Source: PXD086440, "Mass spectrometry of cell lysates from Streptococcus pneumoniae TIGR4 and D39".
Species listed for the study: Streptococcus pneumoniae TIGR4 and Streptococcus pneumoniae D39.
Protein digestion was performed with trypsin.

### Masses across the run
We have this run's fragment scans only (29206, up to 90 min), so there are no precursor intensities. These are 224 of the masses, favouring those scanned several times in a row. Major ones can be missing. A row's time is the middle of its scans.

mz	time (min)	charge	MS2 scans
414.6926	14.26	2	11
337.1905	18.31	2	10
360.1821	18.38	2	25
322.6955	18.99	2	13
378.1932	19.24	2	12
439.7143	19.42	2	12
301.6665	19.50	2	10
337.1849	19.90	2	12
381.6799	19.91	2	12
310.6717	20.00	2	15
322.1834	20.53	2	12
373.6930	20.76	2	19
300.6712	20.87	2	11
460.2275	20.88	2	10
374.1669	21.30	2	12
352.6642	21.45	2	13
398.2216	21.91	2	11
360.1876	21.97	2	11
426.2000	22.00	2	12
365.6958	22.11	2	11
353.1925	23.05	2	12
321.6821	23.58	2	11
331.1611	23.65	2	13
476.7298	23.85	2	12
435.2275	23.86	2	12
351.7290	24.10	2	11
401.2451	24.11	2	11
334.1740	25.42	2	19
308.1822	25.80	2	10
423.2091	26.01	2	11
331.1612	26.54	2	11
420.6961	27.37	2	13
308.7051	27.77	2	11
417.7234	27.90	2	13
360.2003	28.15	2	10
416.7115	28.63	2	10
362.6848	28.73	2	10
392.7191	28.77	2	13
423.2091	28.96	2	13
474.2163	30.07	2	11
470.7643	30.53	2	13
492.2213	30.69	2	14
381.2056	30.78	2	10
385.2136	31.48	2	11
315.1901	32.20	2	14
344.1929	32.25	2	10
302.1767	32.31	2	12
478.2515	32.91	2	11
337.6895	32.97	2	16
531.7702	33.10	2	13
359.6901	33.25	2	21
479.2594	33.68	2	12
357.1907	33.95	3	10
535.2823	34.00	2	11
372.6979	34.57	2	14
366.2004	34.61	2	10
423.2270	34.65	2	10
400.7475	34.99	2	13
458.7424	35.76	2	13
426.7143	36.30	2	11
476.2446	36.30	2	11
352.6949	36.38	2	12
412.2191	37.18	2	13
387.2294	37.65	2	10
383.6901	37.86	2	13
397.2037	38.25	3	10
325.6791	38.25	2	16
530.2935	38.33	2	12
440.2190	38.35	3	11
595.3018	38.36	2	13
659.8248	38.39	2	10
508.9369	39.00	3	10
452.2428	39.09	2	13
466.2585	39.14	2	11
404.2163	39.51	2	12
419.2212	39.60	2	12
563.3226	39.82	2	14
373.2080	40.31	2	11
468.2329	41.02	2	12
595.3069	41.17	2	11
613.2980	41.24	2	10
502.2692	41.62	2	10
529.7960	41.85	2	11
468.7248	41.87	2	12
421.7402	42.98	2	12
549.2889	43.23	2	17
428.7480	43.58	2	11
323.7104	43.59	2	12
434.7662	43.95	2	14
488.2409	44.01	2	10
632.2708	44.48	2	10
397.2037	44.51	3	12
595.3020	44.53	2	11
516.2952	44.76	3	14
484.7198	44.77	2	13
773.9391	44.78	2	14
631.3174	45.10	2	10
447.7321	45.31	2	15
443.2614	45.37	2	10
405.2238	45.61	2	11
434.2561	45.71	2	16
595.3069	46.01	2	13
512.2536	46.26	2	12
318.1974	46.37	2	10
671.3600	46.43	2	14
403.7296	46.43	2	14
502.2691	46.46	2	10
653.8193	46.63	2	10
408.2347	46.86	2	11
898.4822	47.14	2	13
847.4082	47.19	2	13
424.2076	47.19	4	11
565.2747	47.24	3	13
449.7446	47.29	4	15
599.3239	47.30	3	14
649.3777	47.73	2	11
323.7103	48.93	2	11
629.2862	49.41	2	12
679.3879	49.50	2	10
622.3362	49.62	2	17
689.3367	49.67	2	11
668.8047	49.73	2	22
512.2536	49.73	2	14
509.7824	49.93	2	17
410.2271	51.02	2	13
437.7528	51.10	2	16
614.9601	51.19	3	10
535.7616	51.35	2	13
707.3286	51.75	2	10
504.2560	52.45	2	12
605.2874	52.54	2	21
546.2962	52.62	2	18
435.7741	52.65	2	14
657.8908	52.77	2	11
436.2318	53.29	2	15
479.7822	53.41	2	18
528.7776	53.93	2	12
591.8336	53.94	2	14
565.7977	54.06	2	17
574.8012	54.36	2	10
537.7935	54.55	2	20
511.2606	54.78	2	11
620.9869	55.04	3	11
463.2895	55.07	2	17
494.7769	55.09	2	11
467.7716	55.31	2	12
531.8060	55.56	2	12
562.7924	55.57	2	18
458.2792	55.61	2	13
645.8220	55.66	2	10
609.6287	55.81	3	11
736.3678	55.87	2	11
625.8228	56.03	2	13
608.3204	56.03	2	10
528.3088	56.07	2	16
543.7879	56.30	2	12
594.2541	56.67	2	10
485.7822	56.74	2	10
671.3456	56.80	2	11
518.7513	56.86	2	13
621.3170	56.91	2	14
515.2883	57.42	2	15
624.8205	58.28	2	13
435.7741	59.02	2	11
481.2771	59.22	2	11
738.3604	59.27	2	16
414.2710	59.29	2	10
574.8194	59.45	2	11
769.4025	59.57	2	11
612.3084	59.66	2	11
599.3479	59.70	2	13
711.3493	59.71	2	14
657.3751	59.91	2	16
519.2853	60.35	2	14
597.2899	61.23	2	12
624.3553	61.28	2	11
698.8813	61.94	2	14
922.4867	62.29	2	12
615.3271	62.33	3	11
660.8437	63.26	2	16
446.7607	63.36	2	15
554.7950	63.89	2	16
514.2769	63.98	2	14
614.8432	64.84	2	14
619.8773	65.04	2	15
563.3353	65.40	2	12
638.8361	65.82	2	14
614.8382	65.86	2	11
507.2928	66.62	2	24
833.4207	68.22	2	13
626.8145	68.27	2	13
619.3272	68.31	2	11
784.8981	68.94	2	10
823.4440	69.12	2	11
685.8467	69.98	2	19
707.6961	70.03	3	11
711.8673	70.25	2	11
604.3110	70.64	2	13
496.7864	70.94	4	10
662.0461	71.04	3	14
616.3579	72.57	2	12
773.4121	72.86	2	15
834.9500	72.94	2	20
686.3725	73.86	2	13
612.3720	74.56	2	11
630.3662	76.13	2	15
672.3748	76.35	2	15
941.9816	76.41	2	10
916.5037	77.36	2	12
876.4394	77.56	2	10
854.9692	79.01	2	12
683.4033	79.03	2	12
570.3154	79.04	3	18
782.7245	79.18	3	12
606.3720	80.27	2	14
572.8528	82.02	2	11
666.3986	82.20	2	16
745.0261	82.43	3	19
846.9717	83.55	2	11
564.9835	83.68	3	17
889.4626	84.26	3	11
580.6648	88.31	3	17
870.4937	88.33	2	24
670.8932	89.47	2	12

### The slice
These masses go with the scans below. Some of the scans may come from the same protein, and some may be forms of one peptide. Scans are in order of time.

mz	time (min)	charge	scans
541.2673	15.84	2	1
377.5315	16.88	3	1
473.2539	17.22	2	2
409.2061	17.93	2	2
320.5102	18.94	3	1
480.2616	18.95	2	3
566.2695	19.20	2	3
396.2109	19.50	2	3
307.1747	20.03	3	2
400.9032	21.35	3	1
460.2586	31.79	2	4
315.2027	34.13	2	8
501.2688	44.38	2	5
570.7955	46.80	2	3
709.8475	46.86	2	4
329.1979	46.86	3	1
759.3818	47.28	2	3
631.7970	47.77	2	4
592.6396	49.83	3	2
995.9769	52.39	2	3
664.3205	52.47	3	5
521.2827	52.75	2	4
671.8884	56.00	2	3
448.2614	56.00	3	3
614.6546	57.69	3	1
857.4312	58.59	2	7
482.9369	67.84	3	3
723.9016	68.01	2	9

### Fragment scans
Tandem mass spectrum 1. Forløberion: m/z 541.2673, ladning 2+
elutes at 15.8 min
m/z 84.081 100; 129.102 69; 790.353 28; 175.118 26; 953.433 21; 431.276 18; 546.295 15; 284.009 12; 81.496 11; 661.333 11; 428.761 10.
Peptide: KYEDDQKR - 99%
Source protein: Pneumococcal surface protein A (pspA, A0A0H2UMZ8)
Ions assigned:
175.118 y1 +R
431.276 y3 +QK
546.295 y4 +D
661.333 y5 +D
953.433 y7 +YE
84.081 imm(K-NH3)

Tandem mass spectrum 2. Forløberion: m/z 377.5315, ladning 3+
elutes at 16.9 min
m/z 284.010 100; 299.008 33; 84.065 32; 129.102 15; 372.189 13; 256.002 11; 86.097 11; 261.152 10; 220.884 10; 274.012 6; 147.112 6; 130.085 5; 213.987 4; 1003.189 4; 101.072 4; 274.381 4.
Peptide: KEQQDLQNK - 90%
Source protein: Pneumococcal surface protein A (pspA, A0A0H2UMZ8)
Ions assigned:
147.112 y1 +K
261.152 y2 +N
129.102 y1-H2O
130.085 y1-NH3
372.189 y3-NH3
86.097 imm(L/I)
101.072 imm(Q)

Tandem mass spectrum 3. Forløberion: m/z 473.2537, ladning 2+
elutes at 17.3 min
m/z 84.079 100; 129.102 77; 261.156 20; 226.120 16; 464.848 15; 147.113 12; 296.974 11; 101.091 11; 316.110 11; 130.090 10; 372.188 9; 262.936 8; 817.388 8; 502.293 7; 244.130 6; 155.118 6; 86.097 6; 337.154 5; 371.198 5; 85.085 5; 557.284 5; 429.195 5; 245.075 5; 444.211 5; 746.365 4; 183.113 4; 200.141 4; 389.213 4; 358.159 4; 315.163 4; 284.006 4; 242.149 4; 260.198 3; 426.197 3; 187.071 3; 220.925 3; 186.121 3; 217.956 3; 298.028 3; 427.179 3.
Peptide: KADELQNK - 99%
Source protein: Pneumococcal surface protein A (pspA, A0A0H2UMZ8)
Ions assigned:
147.113 y1 +K
261.156 y2 +N
389.213 y3 +Q
502.293 y4 +L
746.365 y6 +DE
200.141 b2 +KA
315.163 b3 +D
444.211 b4 +E
557.284 b5 +L
129.102 y1-H2O
244.130 y2-NH3
372.188 y3-NH3
183.113 b2-NH3
426.197 b4-H2O
427.179 b4-NH3
316.110 int ADE
358.159 int DEL
429.195 int ADEL
84.079 imm(K-NH3)
86.097 imm(L/I)

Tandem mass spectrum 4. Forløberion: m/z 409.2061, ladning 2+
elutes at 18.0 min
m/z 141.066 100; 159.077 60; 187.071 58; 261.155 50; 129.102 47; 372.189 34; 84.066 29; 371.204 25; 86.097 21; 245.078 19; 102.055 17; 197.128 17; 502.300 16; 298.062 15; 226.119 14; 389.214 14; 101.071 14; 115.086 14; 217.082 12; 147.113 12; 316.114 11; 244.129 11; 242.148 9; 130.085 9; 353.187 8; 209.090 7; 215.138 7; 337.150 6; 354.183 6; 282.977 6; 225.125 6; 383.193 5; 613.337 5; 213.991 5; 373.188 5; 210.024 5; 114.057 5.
Relative to scan 3, the neutral mass is about 128.10 Da lighter. Recurring here: that scan's y1, y2, y3 and y4. Shifted by that mass: that scan's b3 to 187.071 (b2 here), b4 to 316.114 (b3 here).
Peptide: ADELQNK - 99%
Source protein: Pneumococcal surface protein A (pspA, A0A0H2UMZ8)
Ions assigned:
147.113 y1 +K
261.155 y2 +N
389.214 y3 +Q
502.300 y4 +L
187.071 b2 +AD
316.114 b3 +E
129.102 y1-H2O
130.085 y1-NH3
244.129 y2-NH3
371.204 y3-H2O
372.189 y3-NH3
159.077 a2
217.082 int DE-CO
242.148 int LQ
245.078 int DE
86.097 imm(L/I)
101.071 imm(Q)
102.055 imm(E)

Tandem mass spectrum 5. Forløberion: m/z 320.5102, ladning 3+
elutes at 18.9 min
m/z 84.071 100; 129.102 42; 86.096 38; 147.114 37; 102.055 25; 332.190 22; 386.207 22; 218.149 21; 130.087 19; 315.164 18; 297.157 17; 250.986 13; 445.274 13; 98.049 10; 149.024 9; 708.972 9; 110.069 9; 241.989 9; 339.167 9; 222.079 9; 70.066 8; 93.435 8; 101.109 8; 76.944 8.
Peptide: KGEAELNAK - 99%
Source protein: Pneumococcal surface protein A (pspA, A0A0H2UMZ8)
Ions assigned:
147.114 y1 +K
218.149 y2 +A
332.190 y3 +N
445.274 y4 +L
315.164 b3 +KGE
129.102 y1-H2O
130.087 y1-NH3
297.157 b3-H2O
101.109 a1
86.096 imm(L/I)
102.055 imm(E)

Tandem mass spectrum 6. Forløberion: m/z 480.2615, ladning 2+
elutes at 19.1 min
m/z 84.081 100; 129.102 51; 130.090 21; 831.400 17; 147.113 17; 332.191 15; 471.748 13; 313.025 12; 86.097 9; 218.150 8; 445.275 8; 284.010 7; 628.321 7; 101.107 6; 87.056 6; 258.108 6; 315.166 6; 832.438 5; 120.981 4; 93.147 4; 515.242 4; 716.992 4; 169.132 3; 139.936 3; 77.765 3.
Same neutral mass as scan 5, in a different charge state and at about the same time. The peaks in common include that scan's b3, y1, y2, y3 and y4.
Peptide: KGEAELNAK - 99%
Source protein: Pneumococcal surface protein A (pspA, A0A0H2UMZ8)
Ions assigned:
147.113 y1 +K
218.150 y2 +A
332.191 y3 +N
445.275 y4 +L
315.166 b3 +KGE
515.242 b5 +AE
628.321 b6 +L
129.102 y1-H2O
101.107 a1
471.748 precursor-NH3^2
258.108 int GEA
84.081 imm(K-NH3)
86.097 imm(L/I)
87.056 imm(N)

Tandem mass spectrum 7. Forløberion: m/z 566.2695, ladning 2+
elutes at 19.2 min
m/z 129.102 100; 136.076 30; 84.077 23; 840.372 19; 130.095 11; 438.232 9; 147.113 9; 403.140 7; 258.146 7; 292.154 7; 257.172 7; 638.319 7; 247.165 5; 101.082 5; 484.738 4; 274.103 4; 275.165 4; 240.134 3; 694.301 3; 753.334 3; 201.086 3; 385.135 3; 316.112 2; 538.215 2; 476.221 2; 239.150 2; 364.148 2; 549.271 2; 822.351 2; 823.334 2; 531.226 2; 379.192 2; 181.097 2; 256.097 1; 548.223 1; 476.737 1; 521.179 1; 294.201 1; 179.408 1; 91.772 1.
Peptide: YKSDAEYQK - 99%
Source protein: Pneumococcal surface protein A (pspA, A0A0H2UMZ8)
Ions assigned:
147.113 y1 +K
438.232 y3 +YQ
638.319 y5 +AE
753.334 y6 +D
840.372 y7 +S
484.738 y8^2 +K
379.192 b3 +YKS
694.301 b6 +DAE
129.102 y1-H2O
258.146 y2-NH3
549.271 y4-H2O
822.351 y7-H2O
823.334 y7-NH3
476.221 b4-H2O
274.103 int SDA
316.112 int DAE
364.148 int AEY
136.076 imm(Y)

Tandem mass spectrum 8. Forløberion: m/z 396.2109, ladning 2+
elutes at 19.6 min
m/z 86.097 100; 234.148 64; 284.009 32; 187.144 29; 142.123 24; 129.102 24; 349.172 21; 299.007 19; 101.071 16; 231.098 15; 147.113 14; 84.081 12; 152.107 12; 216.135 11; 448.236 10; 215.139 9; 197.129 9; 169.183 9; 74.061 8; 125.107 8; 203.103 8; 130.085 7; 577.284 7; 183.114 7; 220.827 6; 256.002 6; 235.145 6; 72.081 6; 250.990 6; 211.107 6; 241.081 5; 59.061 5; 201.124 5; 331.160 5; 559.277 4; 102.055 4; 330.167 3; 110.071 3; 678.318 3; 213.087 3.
Peptide: LTEVDSK - 99%
Source protein: Pneumococcal surface protein A (pspA, A0A0H2UMZ8)
Ions assigned:
147.113 y1 +K
234.148 y2 +S
349.172 y3 +D
448.236 y4 +V
577.284 y5 +E
215.139 b2 +LT
129.102 y1-H2O
130.085 y1-NH3
216.135 y2-H2O
331.160 y3-H2O
559.277 y5-H2O
197.129 b2-H2O
187.144 a2
203.103 int TE-CO
213.087 int TE-H2O
231.098 int TE
330.167 int TEV
72.081 imm(V)
74.061 imm(T)
84.081 imm(K-NH3)
86.097 imm(L/I)
102.055 imm(E)

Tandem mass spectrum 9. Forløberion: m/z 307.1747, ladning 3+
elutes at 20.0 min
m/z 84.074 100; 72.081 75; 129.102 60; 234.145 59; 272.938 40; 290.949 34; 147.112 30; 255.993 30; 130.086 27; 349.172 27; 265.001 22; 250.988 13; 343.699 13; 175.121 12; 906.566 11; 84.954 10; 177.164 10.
Against scan 8, this peptide measures about 128.10 Da heavier. Shared peaks include that scan's y1, y2 and y3.
Peptide: KLTEVDSK - 90%
Source protein: Pneumococcal surface protein A (pspA, A0A0H2UMZ8)
Ions assigned:
147.112 y1 +K
234.145 y2 +S
349.172 y3 +D
129.102 y1-H2O
130.086 y1-NH3
72.081 imm(V)

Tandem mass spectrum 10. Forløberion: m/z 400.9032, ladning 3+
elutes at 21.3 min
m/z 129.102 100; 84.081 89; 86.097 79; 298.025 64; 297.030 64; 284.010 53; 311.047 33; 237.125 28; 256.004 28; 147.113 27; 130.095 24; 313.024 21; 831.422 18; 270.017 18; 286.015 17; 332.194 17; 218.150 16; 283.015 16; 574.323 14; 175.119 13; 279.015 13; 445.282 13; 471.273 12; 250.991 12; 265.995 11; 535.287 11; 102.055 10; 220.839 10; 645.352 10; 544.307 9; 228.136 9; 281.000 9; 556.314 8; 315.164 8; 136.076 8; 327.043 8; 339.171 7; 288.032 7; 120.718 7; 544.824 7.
Compared with scan 5, this peptide measures about 241.18 Da heavier. Recurring here: that scan's y1, y2, y3 and y4.
Peptide: LKKGEAELNAK - 99%
Source protein: Pneumococcal surface protein A (pspA, A0A0H2UMZ8)
Ions assigned:
147.113 y1 +K
218.150 y2 +A
332.194 y3 +N
445.282 y4 +L
574.323 y5 +E
645.352 y6 +A
831.422 y8 +GE
544.307 y10^2 +KK
129.102 y1-H2O
315.164 y3-NH3
556.314 y5-H2O
84.081 imm(K-NH3)
86.097 imm(L/I)
102.055 imm(E)

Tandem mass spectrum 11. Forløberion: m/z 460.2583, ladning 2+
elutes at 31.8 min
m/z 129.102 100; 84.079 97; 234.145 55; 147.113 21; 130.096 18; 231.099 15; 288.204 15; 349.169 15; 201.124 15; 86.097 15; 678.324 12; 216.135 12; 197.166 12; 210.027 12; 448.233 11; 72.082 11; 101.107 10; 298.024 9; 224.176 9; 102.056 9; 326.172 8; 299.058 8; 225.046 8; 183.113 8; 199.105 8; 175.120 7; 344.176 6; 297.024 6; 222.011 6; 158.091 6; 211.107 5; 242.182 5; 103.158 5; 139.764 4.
The same neutral mass as scan 9, at another charge, but 12 min later. Recurring here: scan 9's y1, y2 and y3.
Peptide: KLTEVDSK - 99%
Source protein: Pneumococcal surface protein A (pspA, A0A0H2UMZ8)
Ions assigned:
147.113 y1 +K
234.145 y2 +S
349.169 y3 +D
448.233 y4 +V
678.324 y6 +TE
242.182 b2 +KL
129.102 y1-H2O
216.135 y2-H2O
224.176 b2-H2O
101.107 a1
344.176 int LTE
72.082 imm(V)
84.079 imm(K-NH3)
86.097 imm(L/I)

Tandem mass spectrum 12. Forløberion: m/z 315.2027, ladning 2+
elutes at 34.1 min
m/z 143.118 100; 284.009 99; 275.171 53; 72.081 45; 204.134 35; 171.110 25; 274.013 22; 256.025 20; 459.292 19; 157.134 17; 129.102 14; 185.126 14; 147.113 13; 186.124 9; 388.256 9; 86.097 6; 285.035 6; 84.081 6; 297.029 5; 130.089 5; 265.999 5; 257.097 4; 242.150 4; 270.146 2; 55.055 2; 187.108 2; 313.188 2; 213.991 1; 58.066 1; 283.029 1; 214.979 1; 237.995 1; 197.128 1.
Peptide: AVAIAGK - 99%
Source protein: Small ribosomal subunit protein uS13 (rpsM, Q04ML3)
Ions assigned:
147.113 y1 +K
204.134 y2 +G
275.171 y3 +A
388.256 y4 +I
459.292 y5 +A
171.110 b2 +AV
242.150 b3 +A
129.102 y1-H2O
186.124 y2-H2O
187.108 y2-NH3
143.118 a2
313.188 int AIAG
72.081 imm(V)
84.081 imm(K-NH3)
86.097 imm(L/I)

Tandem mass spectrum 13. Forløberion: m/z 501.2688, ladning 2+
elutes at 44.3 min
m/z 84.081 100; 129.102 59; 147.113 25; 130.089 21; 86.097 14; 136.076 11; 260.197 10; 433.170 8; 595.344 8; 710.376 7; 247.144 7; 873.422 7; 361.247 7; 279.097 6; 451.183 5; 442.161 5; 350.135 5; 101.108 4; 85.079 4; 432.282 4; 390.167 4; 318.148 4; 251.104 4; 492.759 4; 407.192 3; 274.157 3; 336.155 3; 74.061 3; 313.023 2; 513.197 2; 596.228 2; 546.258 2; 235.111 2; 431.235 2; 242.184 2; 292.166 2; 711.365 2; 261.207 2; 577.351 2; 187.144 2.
Peptide: KYDYATLK - 99%
Source protein: Pneumococcal surface protein A (pspA, A0A0H2UMZ8)
Ions assigned:
147.113 y1 +K
260.197 y2 +L
361.247 y3 +T
432.282 y4 +A
595.344 y5 +Y
710.376 y6 +D
292.166 b2 +KY
407.192 b3 +D
129.102 y1-H2O
242.184 y2-H2O
274.157 b2-H2O
390.167 b3-NH3
101.108 a1
492.759 precursor-NH3^2
318.148 int YAT-H2O
336.155 int YAT
350.135 int DYA
442.161 int YDY
451.183 int DYAT
513.197 int YDYA
74.061 imm(T)
84.081 imm(K-NH3)
86.097 imm(L/I)
136.076 imm(Y)

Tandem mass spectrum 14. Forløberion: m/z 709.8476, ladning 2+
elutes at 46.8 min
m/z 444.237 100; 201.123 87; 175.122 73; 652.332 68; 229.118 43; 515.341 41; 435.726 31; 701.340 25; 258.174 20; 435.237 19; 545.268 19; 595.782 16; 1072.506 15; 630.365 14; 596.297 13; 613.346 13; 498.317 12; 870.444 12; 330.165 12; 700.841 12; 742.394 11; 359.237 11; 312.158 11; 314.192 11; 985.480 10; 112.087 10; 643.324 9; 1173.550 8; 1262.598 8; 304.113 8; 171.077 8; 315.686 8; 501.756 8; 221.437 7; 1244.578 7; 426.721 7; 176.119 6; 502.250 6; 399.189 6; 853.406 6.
Peptide: DLTSDQEDAIRR - 99%
Source protein: Small ribosomal subunit protein uS13 (rpsM, Q04ML3)
Ions assigned:
175.122 y1 +R
515.341 y4 +AIR
630.365 y5 +D
444.237 y7^2 +QE
501.756 y8^2 +D
545.268 y9^2 +S
595.782 y10^2 +T
652.332 y11^2 +L
229.118 b2 +DL
330.165 b3 +T
1244.578 b11
314.192 y2-NH3
498.317 y4-NH3
613.346 y5-NH3
742.394 y6-NH3
870.444 y7-NH3
435.237 y7-H2O^2
435.726 y7-NH3^2
985.480 y8-NH3
1072.506 y9-NH3
1173.550 y10-NH3
643.324 y11-H2O^2
312.158 b3-H2O
399.189 b4-H2O
201.123 a2
700.841 precursor-H2O^2
701.340 precursor-NH3^2
304.113 int TSD
112.087 imm(R-NH3)

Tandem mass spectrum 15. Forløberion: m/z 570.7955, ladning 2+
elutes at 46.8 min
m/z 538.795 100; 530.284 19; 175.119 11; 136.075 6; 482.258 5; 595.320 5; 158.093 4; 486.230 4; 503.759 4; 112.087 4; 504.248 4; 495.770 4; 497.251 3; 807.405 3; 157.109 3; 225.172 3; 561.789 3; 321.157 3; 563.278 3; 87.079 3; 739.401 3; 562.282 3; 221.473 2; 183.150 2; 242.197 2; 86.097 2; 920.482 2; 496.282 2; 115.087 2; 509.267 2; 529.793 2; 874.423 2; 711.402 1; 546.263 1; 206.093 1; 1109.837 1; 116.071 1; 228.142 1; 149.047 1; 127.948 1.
Peptide: RLM[+15.9949]EIGSYR - 90%
Source protein: Small ribosomal subunit protein uS13 (rpsM, Q04ML3)
Ions assigned:
175.119 y1 +R
595.320 y5
546.263 b4
157.109 y1-H2O
158.093 y1-NH3
321.157 y2-NH3
920.482 y8-CH4SO
242.197 a2
538.795 precursor-CH4SO^2
561.789 precursor-H2O^2
562.282 precursor-NH3^2
86.097 imm(L/I)
112.087 imm(R-NH3)
136.075 imm(Y)

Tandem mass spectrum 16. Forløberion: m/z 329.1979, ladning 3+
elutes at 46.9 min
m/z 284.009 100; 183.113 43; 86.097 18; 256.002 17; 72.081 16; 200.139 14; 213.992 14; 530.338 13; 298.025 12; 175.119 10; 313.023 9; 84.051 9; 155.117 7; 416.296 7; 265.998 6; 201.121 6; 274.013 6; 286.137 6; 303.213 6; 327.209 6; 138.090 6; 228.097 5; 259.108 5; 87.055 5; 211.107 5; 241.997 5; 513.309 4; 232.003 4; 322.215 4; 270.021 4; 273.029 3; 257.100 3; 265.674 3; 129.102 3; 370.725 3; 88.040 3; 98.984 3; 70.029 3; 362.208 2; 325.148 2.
Peptide: EVNLNIKR - 99%
Source protein: Small ribosomal subunit protein uS13 (rpsM, Q04ML3)
Ions assigned:
175.119 y1 +R
303.213 y2 +K
416.296 y3 +I
530.338 y4 +N
265.674 y4^2
322.215 y5^2 +L
200.139 y3-NH3^2
513.309 y4-NH3
370.725 y6-NH3^2
211.107 b2-H2O
325.148 b3-H2O
201.121 a2
72.081 imm(V)
86.097 imm(L/I)
87.055 imm(N)

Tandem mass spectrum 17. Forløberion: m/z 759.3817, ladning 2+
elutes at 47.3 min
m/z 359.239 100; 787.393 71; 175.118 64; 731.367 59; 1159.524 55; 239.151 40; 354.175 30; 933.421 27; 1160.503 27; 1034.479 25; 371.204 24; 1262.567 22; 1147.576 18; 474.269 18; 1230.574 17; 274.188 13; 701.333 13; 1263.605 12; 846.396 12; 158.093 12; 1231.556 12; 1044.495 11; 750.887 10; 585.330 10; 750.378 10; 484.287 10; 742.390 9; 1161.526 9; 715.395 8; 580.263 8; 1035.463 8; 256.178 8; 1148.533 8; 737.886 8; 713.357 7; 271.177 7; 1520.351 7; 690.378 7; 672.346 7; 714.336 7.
Peptide: VRDLTSDQEDAIR - 99%
Source protein: Small ribosomal subunit protein uS13 (rpsM, Q04ML3)
Ions assigned:
175.118 y1 +R
359.239 y3 +AI
474.269 y4 +D
731.367 y6 +QE
846.396 y7 +D
933.421 y8 +S
1034.479 y9 +T
1147.576 y10 +L
1262.567 y11 +D
256.178 b2 +VR
371.204 b3 +D
484.287 b4 +L
585.330 b5 +T
787.393 b7 +SD
1044.495 b9 +QE
1159.524 b10 +D
580.263 b10^2
1230.574 b11 +A
158.093 y1-NH3
271.177 y2-NH3
713.357 y6-H2O
714.336 y6-NH3
701.333 y12-NH3^2
239.151 b2-NH3
354.175 b3-NH3
750.378 precursor-H2O^2

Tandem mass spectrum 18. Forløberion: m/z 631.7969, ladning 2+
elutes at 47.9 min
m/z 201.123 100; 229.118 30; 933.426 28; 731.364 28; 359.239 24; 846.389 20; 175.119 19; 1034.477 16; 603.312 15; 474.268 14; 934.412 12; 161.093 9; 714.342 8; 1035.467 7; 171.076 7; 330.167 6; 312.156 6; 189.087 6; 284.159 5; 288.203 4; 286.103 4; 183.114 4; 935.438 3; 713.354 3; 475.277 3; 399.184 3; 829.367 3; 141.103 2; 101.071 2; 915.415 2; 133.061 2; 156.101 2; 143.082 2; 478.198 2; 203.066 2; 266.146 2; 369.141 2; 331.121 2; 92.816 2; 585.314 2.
Against scan 14, the neutral mass is about 156.10 Da lighter. The peaks in common include scan 14's b2, b3 and y1. Shifted by that mass: scan 14's y4 to 359.239 (y3 here), y5 to 474.268 (y4 here).
Peptide: DLTSDQEDAIR - 99%
Source protein: Small ribosomal subunit protein uS13 (rpsM, Q04ML3)
Ions assigned:
175.119 y1 +R
288.203 y2 +I
359.239 y3 +A
474.268 y4 +D
603.312 y5 +E
731.364 y6 +Q
846.389 y7 +D
933.426 y8 +S
1034.477 y9 +T
229.118 b2 +DL
330.167 b3 +T
713.354 y6-H2O
714.342 y6-NH3
829.367 y7-NH3
915.415 y8-H2O
312.156 b3-H2O
399.184 b4-H2O
201.123 a2
161.093 int TS-CO
171.076 int TS-H2O
189.087 int TS
203.066 int SD
101.071 imm(Q)

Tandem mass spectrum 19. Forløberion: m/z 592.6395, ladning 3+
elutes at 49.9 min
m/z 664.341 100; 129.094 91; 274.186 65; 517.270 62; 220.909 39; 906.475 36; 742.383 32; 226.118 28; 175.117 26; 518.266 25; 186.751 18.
Peptide: KEQQDLQNKFNEVR - 90%
Source protein: Pneumococcal surface protein A (pspA, A0A0H2UMZ8)
Ions assigned:
175.117 y1 +R
274.186 y2 +V
517.270 y4 +NE
664.341 y5 +F
906.475 y7 +NK
518.266 int QNKF

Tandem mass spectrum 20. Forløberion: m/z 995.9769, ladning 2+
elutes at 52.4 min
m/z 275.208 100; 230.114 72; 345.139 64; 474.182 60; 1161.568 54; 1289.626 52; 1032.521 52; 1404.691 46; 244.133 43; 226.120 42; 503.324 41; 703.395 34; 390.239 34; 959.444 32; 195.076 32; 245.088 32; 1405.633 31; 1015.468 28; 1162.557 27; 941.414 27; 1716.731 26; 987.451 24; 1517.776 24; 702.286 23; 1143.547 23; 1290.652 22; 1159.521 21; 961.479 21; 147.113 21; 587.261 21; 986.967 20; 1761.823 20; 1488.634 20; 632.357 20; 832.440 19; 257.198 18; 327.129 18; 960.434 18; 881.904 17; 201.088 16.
Peptide: TQDELDKEAEEAELDKK - 99%
Source protein: Pneumococcal surface protein A (pspA, A0A0H2UMZ8)
Ions assigned:
147.113 y1 +K
275.208 y2 +K
390.239 y3 +D
503.324 y4 +L
632.357 y5 +E
703.395 y6 +A
832.440 y7 +E
961.479 y8 +E
1032.521 y9 +A
1161.568 y10 +E
1404.691 y12 +DK
1517.776 y13 +L
1761.823 y15 +DE
230.114 b2 +TQ
345.139 b3 +D
474.182 b4 +E
587.261 b5 +L
702.286 b6 +D
959.444 b8 +KE
1159.521 b10 +AE
1488.634 b13 +EAE
1716.731 b15 +LD
257.198 y2-H2O
1143.547 y10-H2O
327.129 b3-H2O
941.414 b8-H2O
986.967 precursor-H2O^2
987.451 precursor-NH3^2
201.088 int EA

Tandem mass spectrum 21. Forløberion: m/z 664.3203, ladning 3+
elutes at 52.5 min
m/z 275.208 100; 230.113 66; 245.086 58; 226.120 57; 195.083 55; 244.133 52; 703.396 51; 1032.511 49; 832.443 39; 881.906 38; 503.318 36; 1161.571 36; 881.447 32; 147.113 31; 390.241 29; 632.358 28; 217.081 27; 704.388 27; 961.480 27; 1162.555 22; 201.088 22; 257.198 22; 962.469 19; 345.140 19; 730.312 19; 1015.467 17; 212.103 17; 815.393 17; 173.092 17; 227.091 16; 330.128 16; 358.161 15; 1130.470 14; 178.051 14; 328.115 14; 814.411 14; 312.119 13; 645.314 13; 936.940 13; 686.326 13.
Same neutral mass as scan 20, in a different charge state and at about the same time. The peaks in common include scan 20's y3, y4, y5, y6, y7, y8, y9 and y10.
Peptide: TQDELDKEAEEAELDKK - 99%
Source protein: Pneumococcal surface protein A (pspA, A0A0H2UMZ8)
Ions assigned:
147.113 y1 +K
275.208 y2 +K
390.241 y3 +D
503.318 y4 +L
632.358 y5 +E
703.396 y6 +A
832.443 y7 +E
961.480 y8 +E
1032.511 y9 +A
1161.571 y10 +E
230.113 b2 +TQ
345.140 b3 +D
257.198 y2-H2O
815.393 y14-NH3^2
936.940 y16-NH3^2
212.103 b2-H2O
328.115 b3-NH3
173.092 int EA-CO
201.088 int EA
312.119 int EAE-H2O
330.128 int EAE
358.161 int DEL

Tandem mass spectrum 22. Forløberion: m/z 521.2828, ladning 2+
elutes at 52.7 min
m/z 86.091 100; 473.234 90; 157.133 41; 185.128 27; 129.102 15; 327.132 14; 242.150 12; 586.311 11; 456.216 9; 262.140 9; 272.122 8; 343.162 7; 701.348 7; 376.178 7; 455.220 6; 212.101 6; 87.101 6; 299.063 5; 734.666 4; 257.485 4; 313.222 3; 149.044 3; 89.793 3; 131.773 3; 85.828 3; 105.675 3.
Peptide: IAGVDIPNDK - 99%
Source protein: Small ribosomal subunit protein uS13 (rpsM, Q04ML3)
Ions assigned:
262.140 y2 +DK
376.178 y3 +N
473.234 y4 +P
701.348 y6 +DI
185.128 b2 +IA
242.150 b3 +G
129.102 y1-H2O
455.220 y4-H2O
157.133 a2
212.101 int PN
272.122 int GVD
327.132 int PND
343.162 int AGVD

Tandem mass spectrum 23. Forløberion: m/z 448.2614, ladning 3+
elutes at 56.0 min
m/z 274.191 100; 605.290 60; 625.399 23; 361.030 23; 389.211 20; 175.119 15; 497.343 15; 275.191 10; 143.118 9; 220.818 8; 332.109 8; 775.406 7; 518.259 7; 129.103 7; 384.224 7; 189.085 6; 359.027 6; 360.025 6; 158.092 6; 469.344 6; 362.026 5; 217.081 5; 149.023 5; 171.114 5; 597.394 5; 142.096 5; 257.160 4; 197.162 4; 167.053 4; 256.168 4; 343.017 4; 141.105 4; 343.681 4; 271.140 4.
Peptide: KILAAAGISEDVR - 99%
Source protein: Small ribosomal subunit protein uS13 (rpsM, Q04ML3)
Ions assigned:
175.119 y1 +R
274.191 y2 +V
389.211 y3 +D
518.259 y4 +E
605.290 y5 +S
775.406 y7 +GI
497.343 b5
625.399 b7 +AG
158.092 y1-NH3
257.160 y2-NH3
143.118 int GI-CO
171.114 int GI
189.085 int SE-CO
217.081 int SE
256.168 int LAA
271.140 int AAAG
332.109 int SED

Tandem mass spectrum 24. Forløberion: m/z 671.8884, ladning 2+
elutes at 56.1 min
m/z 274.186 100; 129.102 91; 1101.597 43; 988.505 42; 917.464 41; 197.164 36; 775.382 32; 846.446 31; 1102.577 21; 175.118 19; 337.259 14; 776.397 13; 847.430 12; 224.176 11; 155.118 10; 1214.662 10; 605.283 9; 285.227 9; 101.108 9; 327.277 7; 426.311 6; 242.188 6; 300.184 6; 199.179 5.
The same neutral mass as scan 23, in a different charge state and at about the same time. Recurring here: that scan's y1, y2 and y5.
Peptide: KILAAAGISEDVR - 99%
Source protein: Small ribosomal subunit protein uS13 (rpsM, Q04ML3)
Ions assigned:
175.118 y1 +R
274.186 y2 +V
605.283 y5 +SED
775.382 y7 +GI
846.446 y8 +A
917.464 y9 +A
988.505 y10 +A
1101.597 y11 +L
1214.662 y12 +I
242.188 b2 +KI
426.311 b4 +LA
224.176 b2-H2O
337.259 b3-H2O
101.108 a1
327.277 a3

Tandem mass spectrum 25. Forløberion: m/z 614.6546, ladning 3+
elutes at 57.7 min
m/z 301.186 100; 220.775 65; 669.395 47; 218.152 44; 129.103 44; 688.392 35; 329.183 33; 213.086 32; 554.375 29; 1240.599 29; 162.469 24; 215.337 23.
Peptide: KLLAGADPDDGTEVIEAK - 60%
Source protein: Pneumococcal surface protein A (pspA, A0A0H2UMZ8), if the peptide is right
Ions assigned:
218.152 y2 +AK
688.392 y6
554.375 b6
669.395 b7 +D
129.103 y1-H2O
329.183 y3-H2O

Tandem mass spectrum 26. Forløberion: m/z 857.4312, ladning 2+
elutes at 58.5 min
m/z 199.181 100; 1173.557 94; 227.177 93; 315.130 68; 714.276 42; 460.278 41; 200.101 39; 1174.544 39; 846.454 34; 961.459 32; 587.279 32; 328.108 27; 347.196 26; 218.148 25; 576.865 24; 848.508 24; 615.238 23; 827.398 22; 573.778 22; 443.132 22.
Peptide: LLAGADPDDGTEVIEAK - 90%
Source protein: Pneumococcal surface protein A (pspA, A0A0H2UMZ8)
Ions assigned:
218.148 y2 +AK
347.196 y3 +E
460.278 y4 +I
846.454 y8
1173.557 y11 +PDD
587.279 y11^2
227.177 b2 +LL
199.181 a2
200.101 int AGA
315.130 int AGAD

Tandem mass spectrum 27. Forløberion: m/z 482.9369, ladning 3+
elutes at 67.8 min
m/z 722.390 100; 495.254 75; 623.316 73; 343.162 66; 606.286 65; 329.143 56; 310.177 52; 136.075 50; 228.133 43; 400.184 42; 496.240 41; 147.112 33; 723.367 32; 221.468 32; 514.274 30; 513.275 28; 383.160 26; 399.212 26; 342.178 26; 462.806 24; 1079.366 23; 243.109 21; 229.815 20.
Peptide: LNDVALVVQNAYK - 99%
Source protein: Pneumococcal surface protein A (pspA, A0A0H2UMZ8)
Ions assigned:
147.112 y1 +K
310.177 y2 +Y
495.254 y4 +NA
623.316 y5 +Q
722.390 y6 +V
228.133 b2 +LN
343.162 b3 +D
513.275 b5 +VA
606.286 y5-NH3
496.240 b5-NH3
243.109 int QN
342.178 int VQN
400.184 int NDVA
136.075 imm(Y)

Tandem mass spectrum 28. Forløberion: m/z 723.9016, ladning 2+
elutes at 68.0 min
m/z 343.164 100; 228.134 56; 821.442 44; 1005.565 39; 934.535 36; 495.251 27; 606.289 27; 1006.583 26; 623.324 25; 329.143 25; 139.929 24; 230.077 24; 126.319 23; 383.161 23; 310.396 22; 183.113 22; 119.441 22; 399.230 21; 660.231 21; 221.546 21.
The same neutral mass as scan 27, at another charge and at about the same time. Shared peaks include that scan's b2, b3, y4 and y5.
Peptide: LNDVALVVQNAYK - 99%
Source protein: Pneumococcal surface protein A (pspA, A0A0H2UMZ8)
Ions assigned:
495.251 y4
623.324 y5 +Q
821.442 y7 +VV
934.535 y8 +L
1005.565 y9 +A
228.134 b2 +LN
343.164 b3 +D
606.289 y5-NH3
230.077 int ND
329.143 int NDV

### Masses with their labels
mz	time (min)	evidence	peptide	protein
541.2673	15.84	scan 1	KYEDDQKR	pspA
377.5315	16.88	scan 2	KEQQDLQNK	pspA
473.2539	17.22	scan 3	KADELQNK	pspA
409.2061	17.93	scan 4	ADELQNK	pspA
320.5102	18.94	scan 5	KGEAELNAK	pspA
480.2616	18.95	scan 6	KGEAELNAK	pspA
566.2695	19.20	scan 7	YKSDAEYQK	pspA
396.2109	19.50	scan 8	LTEVDSK	pspA
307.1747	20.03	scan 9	KLTEVDSK	pspA
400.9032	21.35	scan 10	LKKGEAELNAK	pspA
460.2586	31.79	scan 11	KLTEVDSK	pspA
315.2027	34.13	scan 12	AVAIAGK	rpsM
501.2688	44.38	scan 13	KYDYATLK	pspA
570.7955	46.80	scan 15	RLM[+15.9949]EIGSYR	rpsM
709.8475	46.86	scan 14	DLTSDQEDAIRR	rpsM
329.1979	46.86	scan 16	EVNLNIKR	rpsM
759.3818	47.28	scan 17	VRDLTSDQEDAIR	rpsM
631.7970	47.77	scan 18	DLTSDQEDAIR	rpsM
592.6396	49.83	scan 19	KEQQDLQNKFNEVR	pspA
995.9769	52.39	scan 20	TQDELDKEAEEAELDKK	pspA
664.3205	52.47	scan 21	TQDELDKEAEEAELDKK	pspA
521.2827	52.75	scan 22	IAGVDIPNDK	rpsM
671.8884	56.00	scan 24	KILAAAGISEDVR	rpsM
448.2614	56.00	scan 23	KILAAAGISEDVR	rpsM
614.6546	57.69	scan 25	KLLAGADPDDGTEVIEAK (uncertain)	pspA, if the peptide is right
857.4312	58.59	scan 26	LLAGADPDDGTEVIEAK	pspA
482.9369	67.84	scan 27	LNDVALVVQNAYK	pspA
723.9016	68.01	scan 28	LNDVALVVQNAYK	pspA

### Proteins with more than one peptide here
- Scans 1, 2, 3, 4, 5, 6, 7, 8, 9, 10, 11, 13, 19, 20, 21, 26, 27 and 28: 14 peptides of Pneumococcal surface protein A (pspA, A0A0H2UMZ8). These scans cover residues 74-81, 96-108, 120-136, 142-155, 185-192, 234-261 and 285-308 of its 744 residues. Scan 25 may belong here too.
- Scans 12, 14, 15, 16, 17, 18, 22, 23 and 24: 8 peptides of Small ribosomal subunit protein uS13 (rpsM, Q04ML3). These scans cover residues 4-13, 32-58, 72-87 and 113-119 of its 121 residues.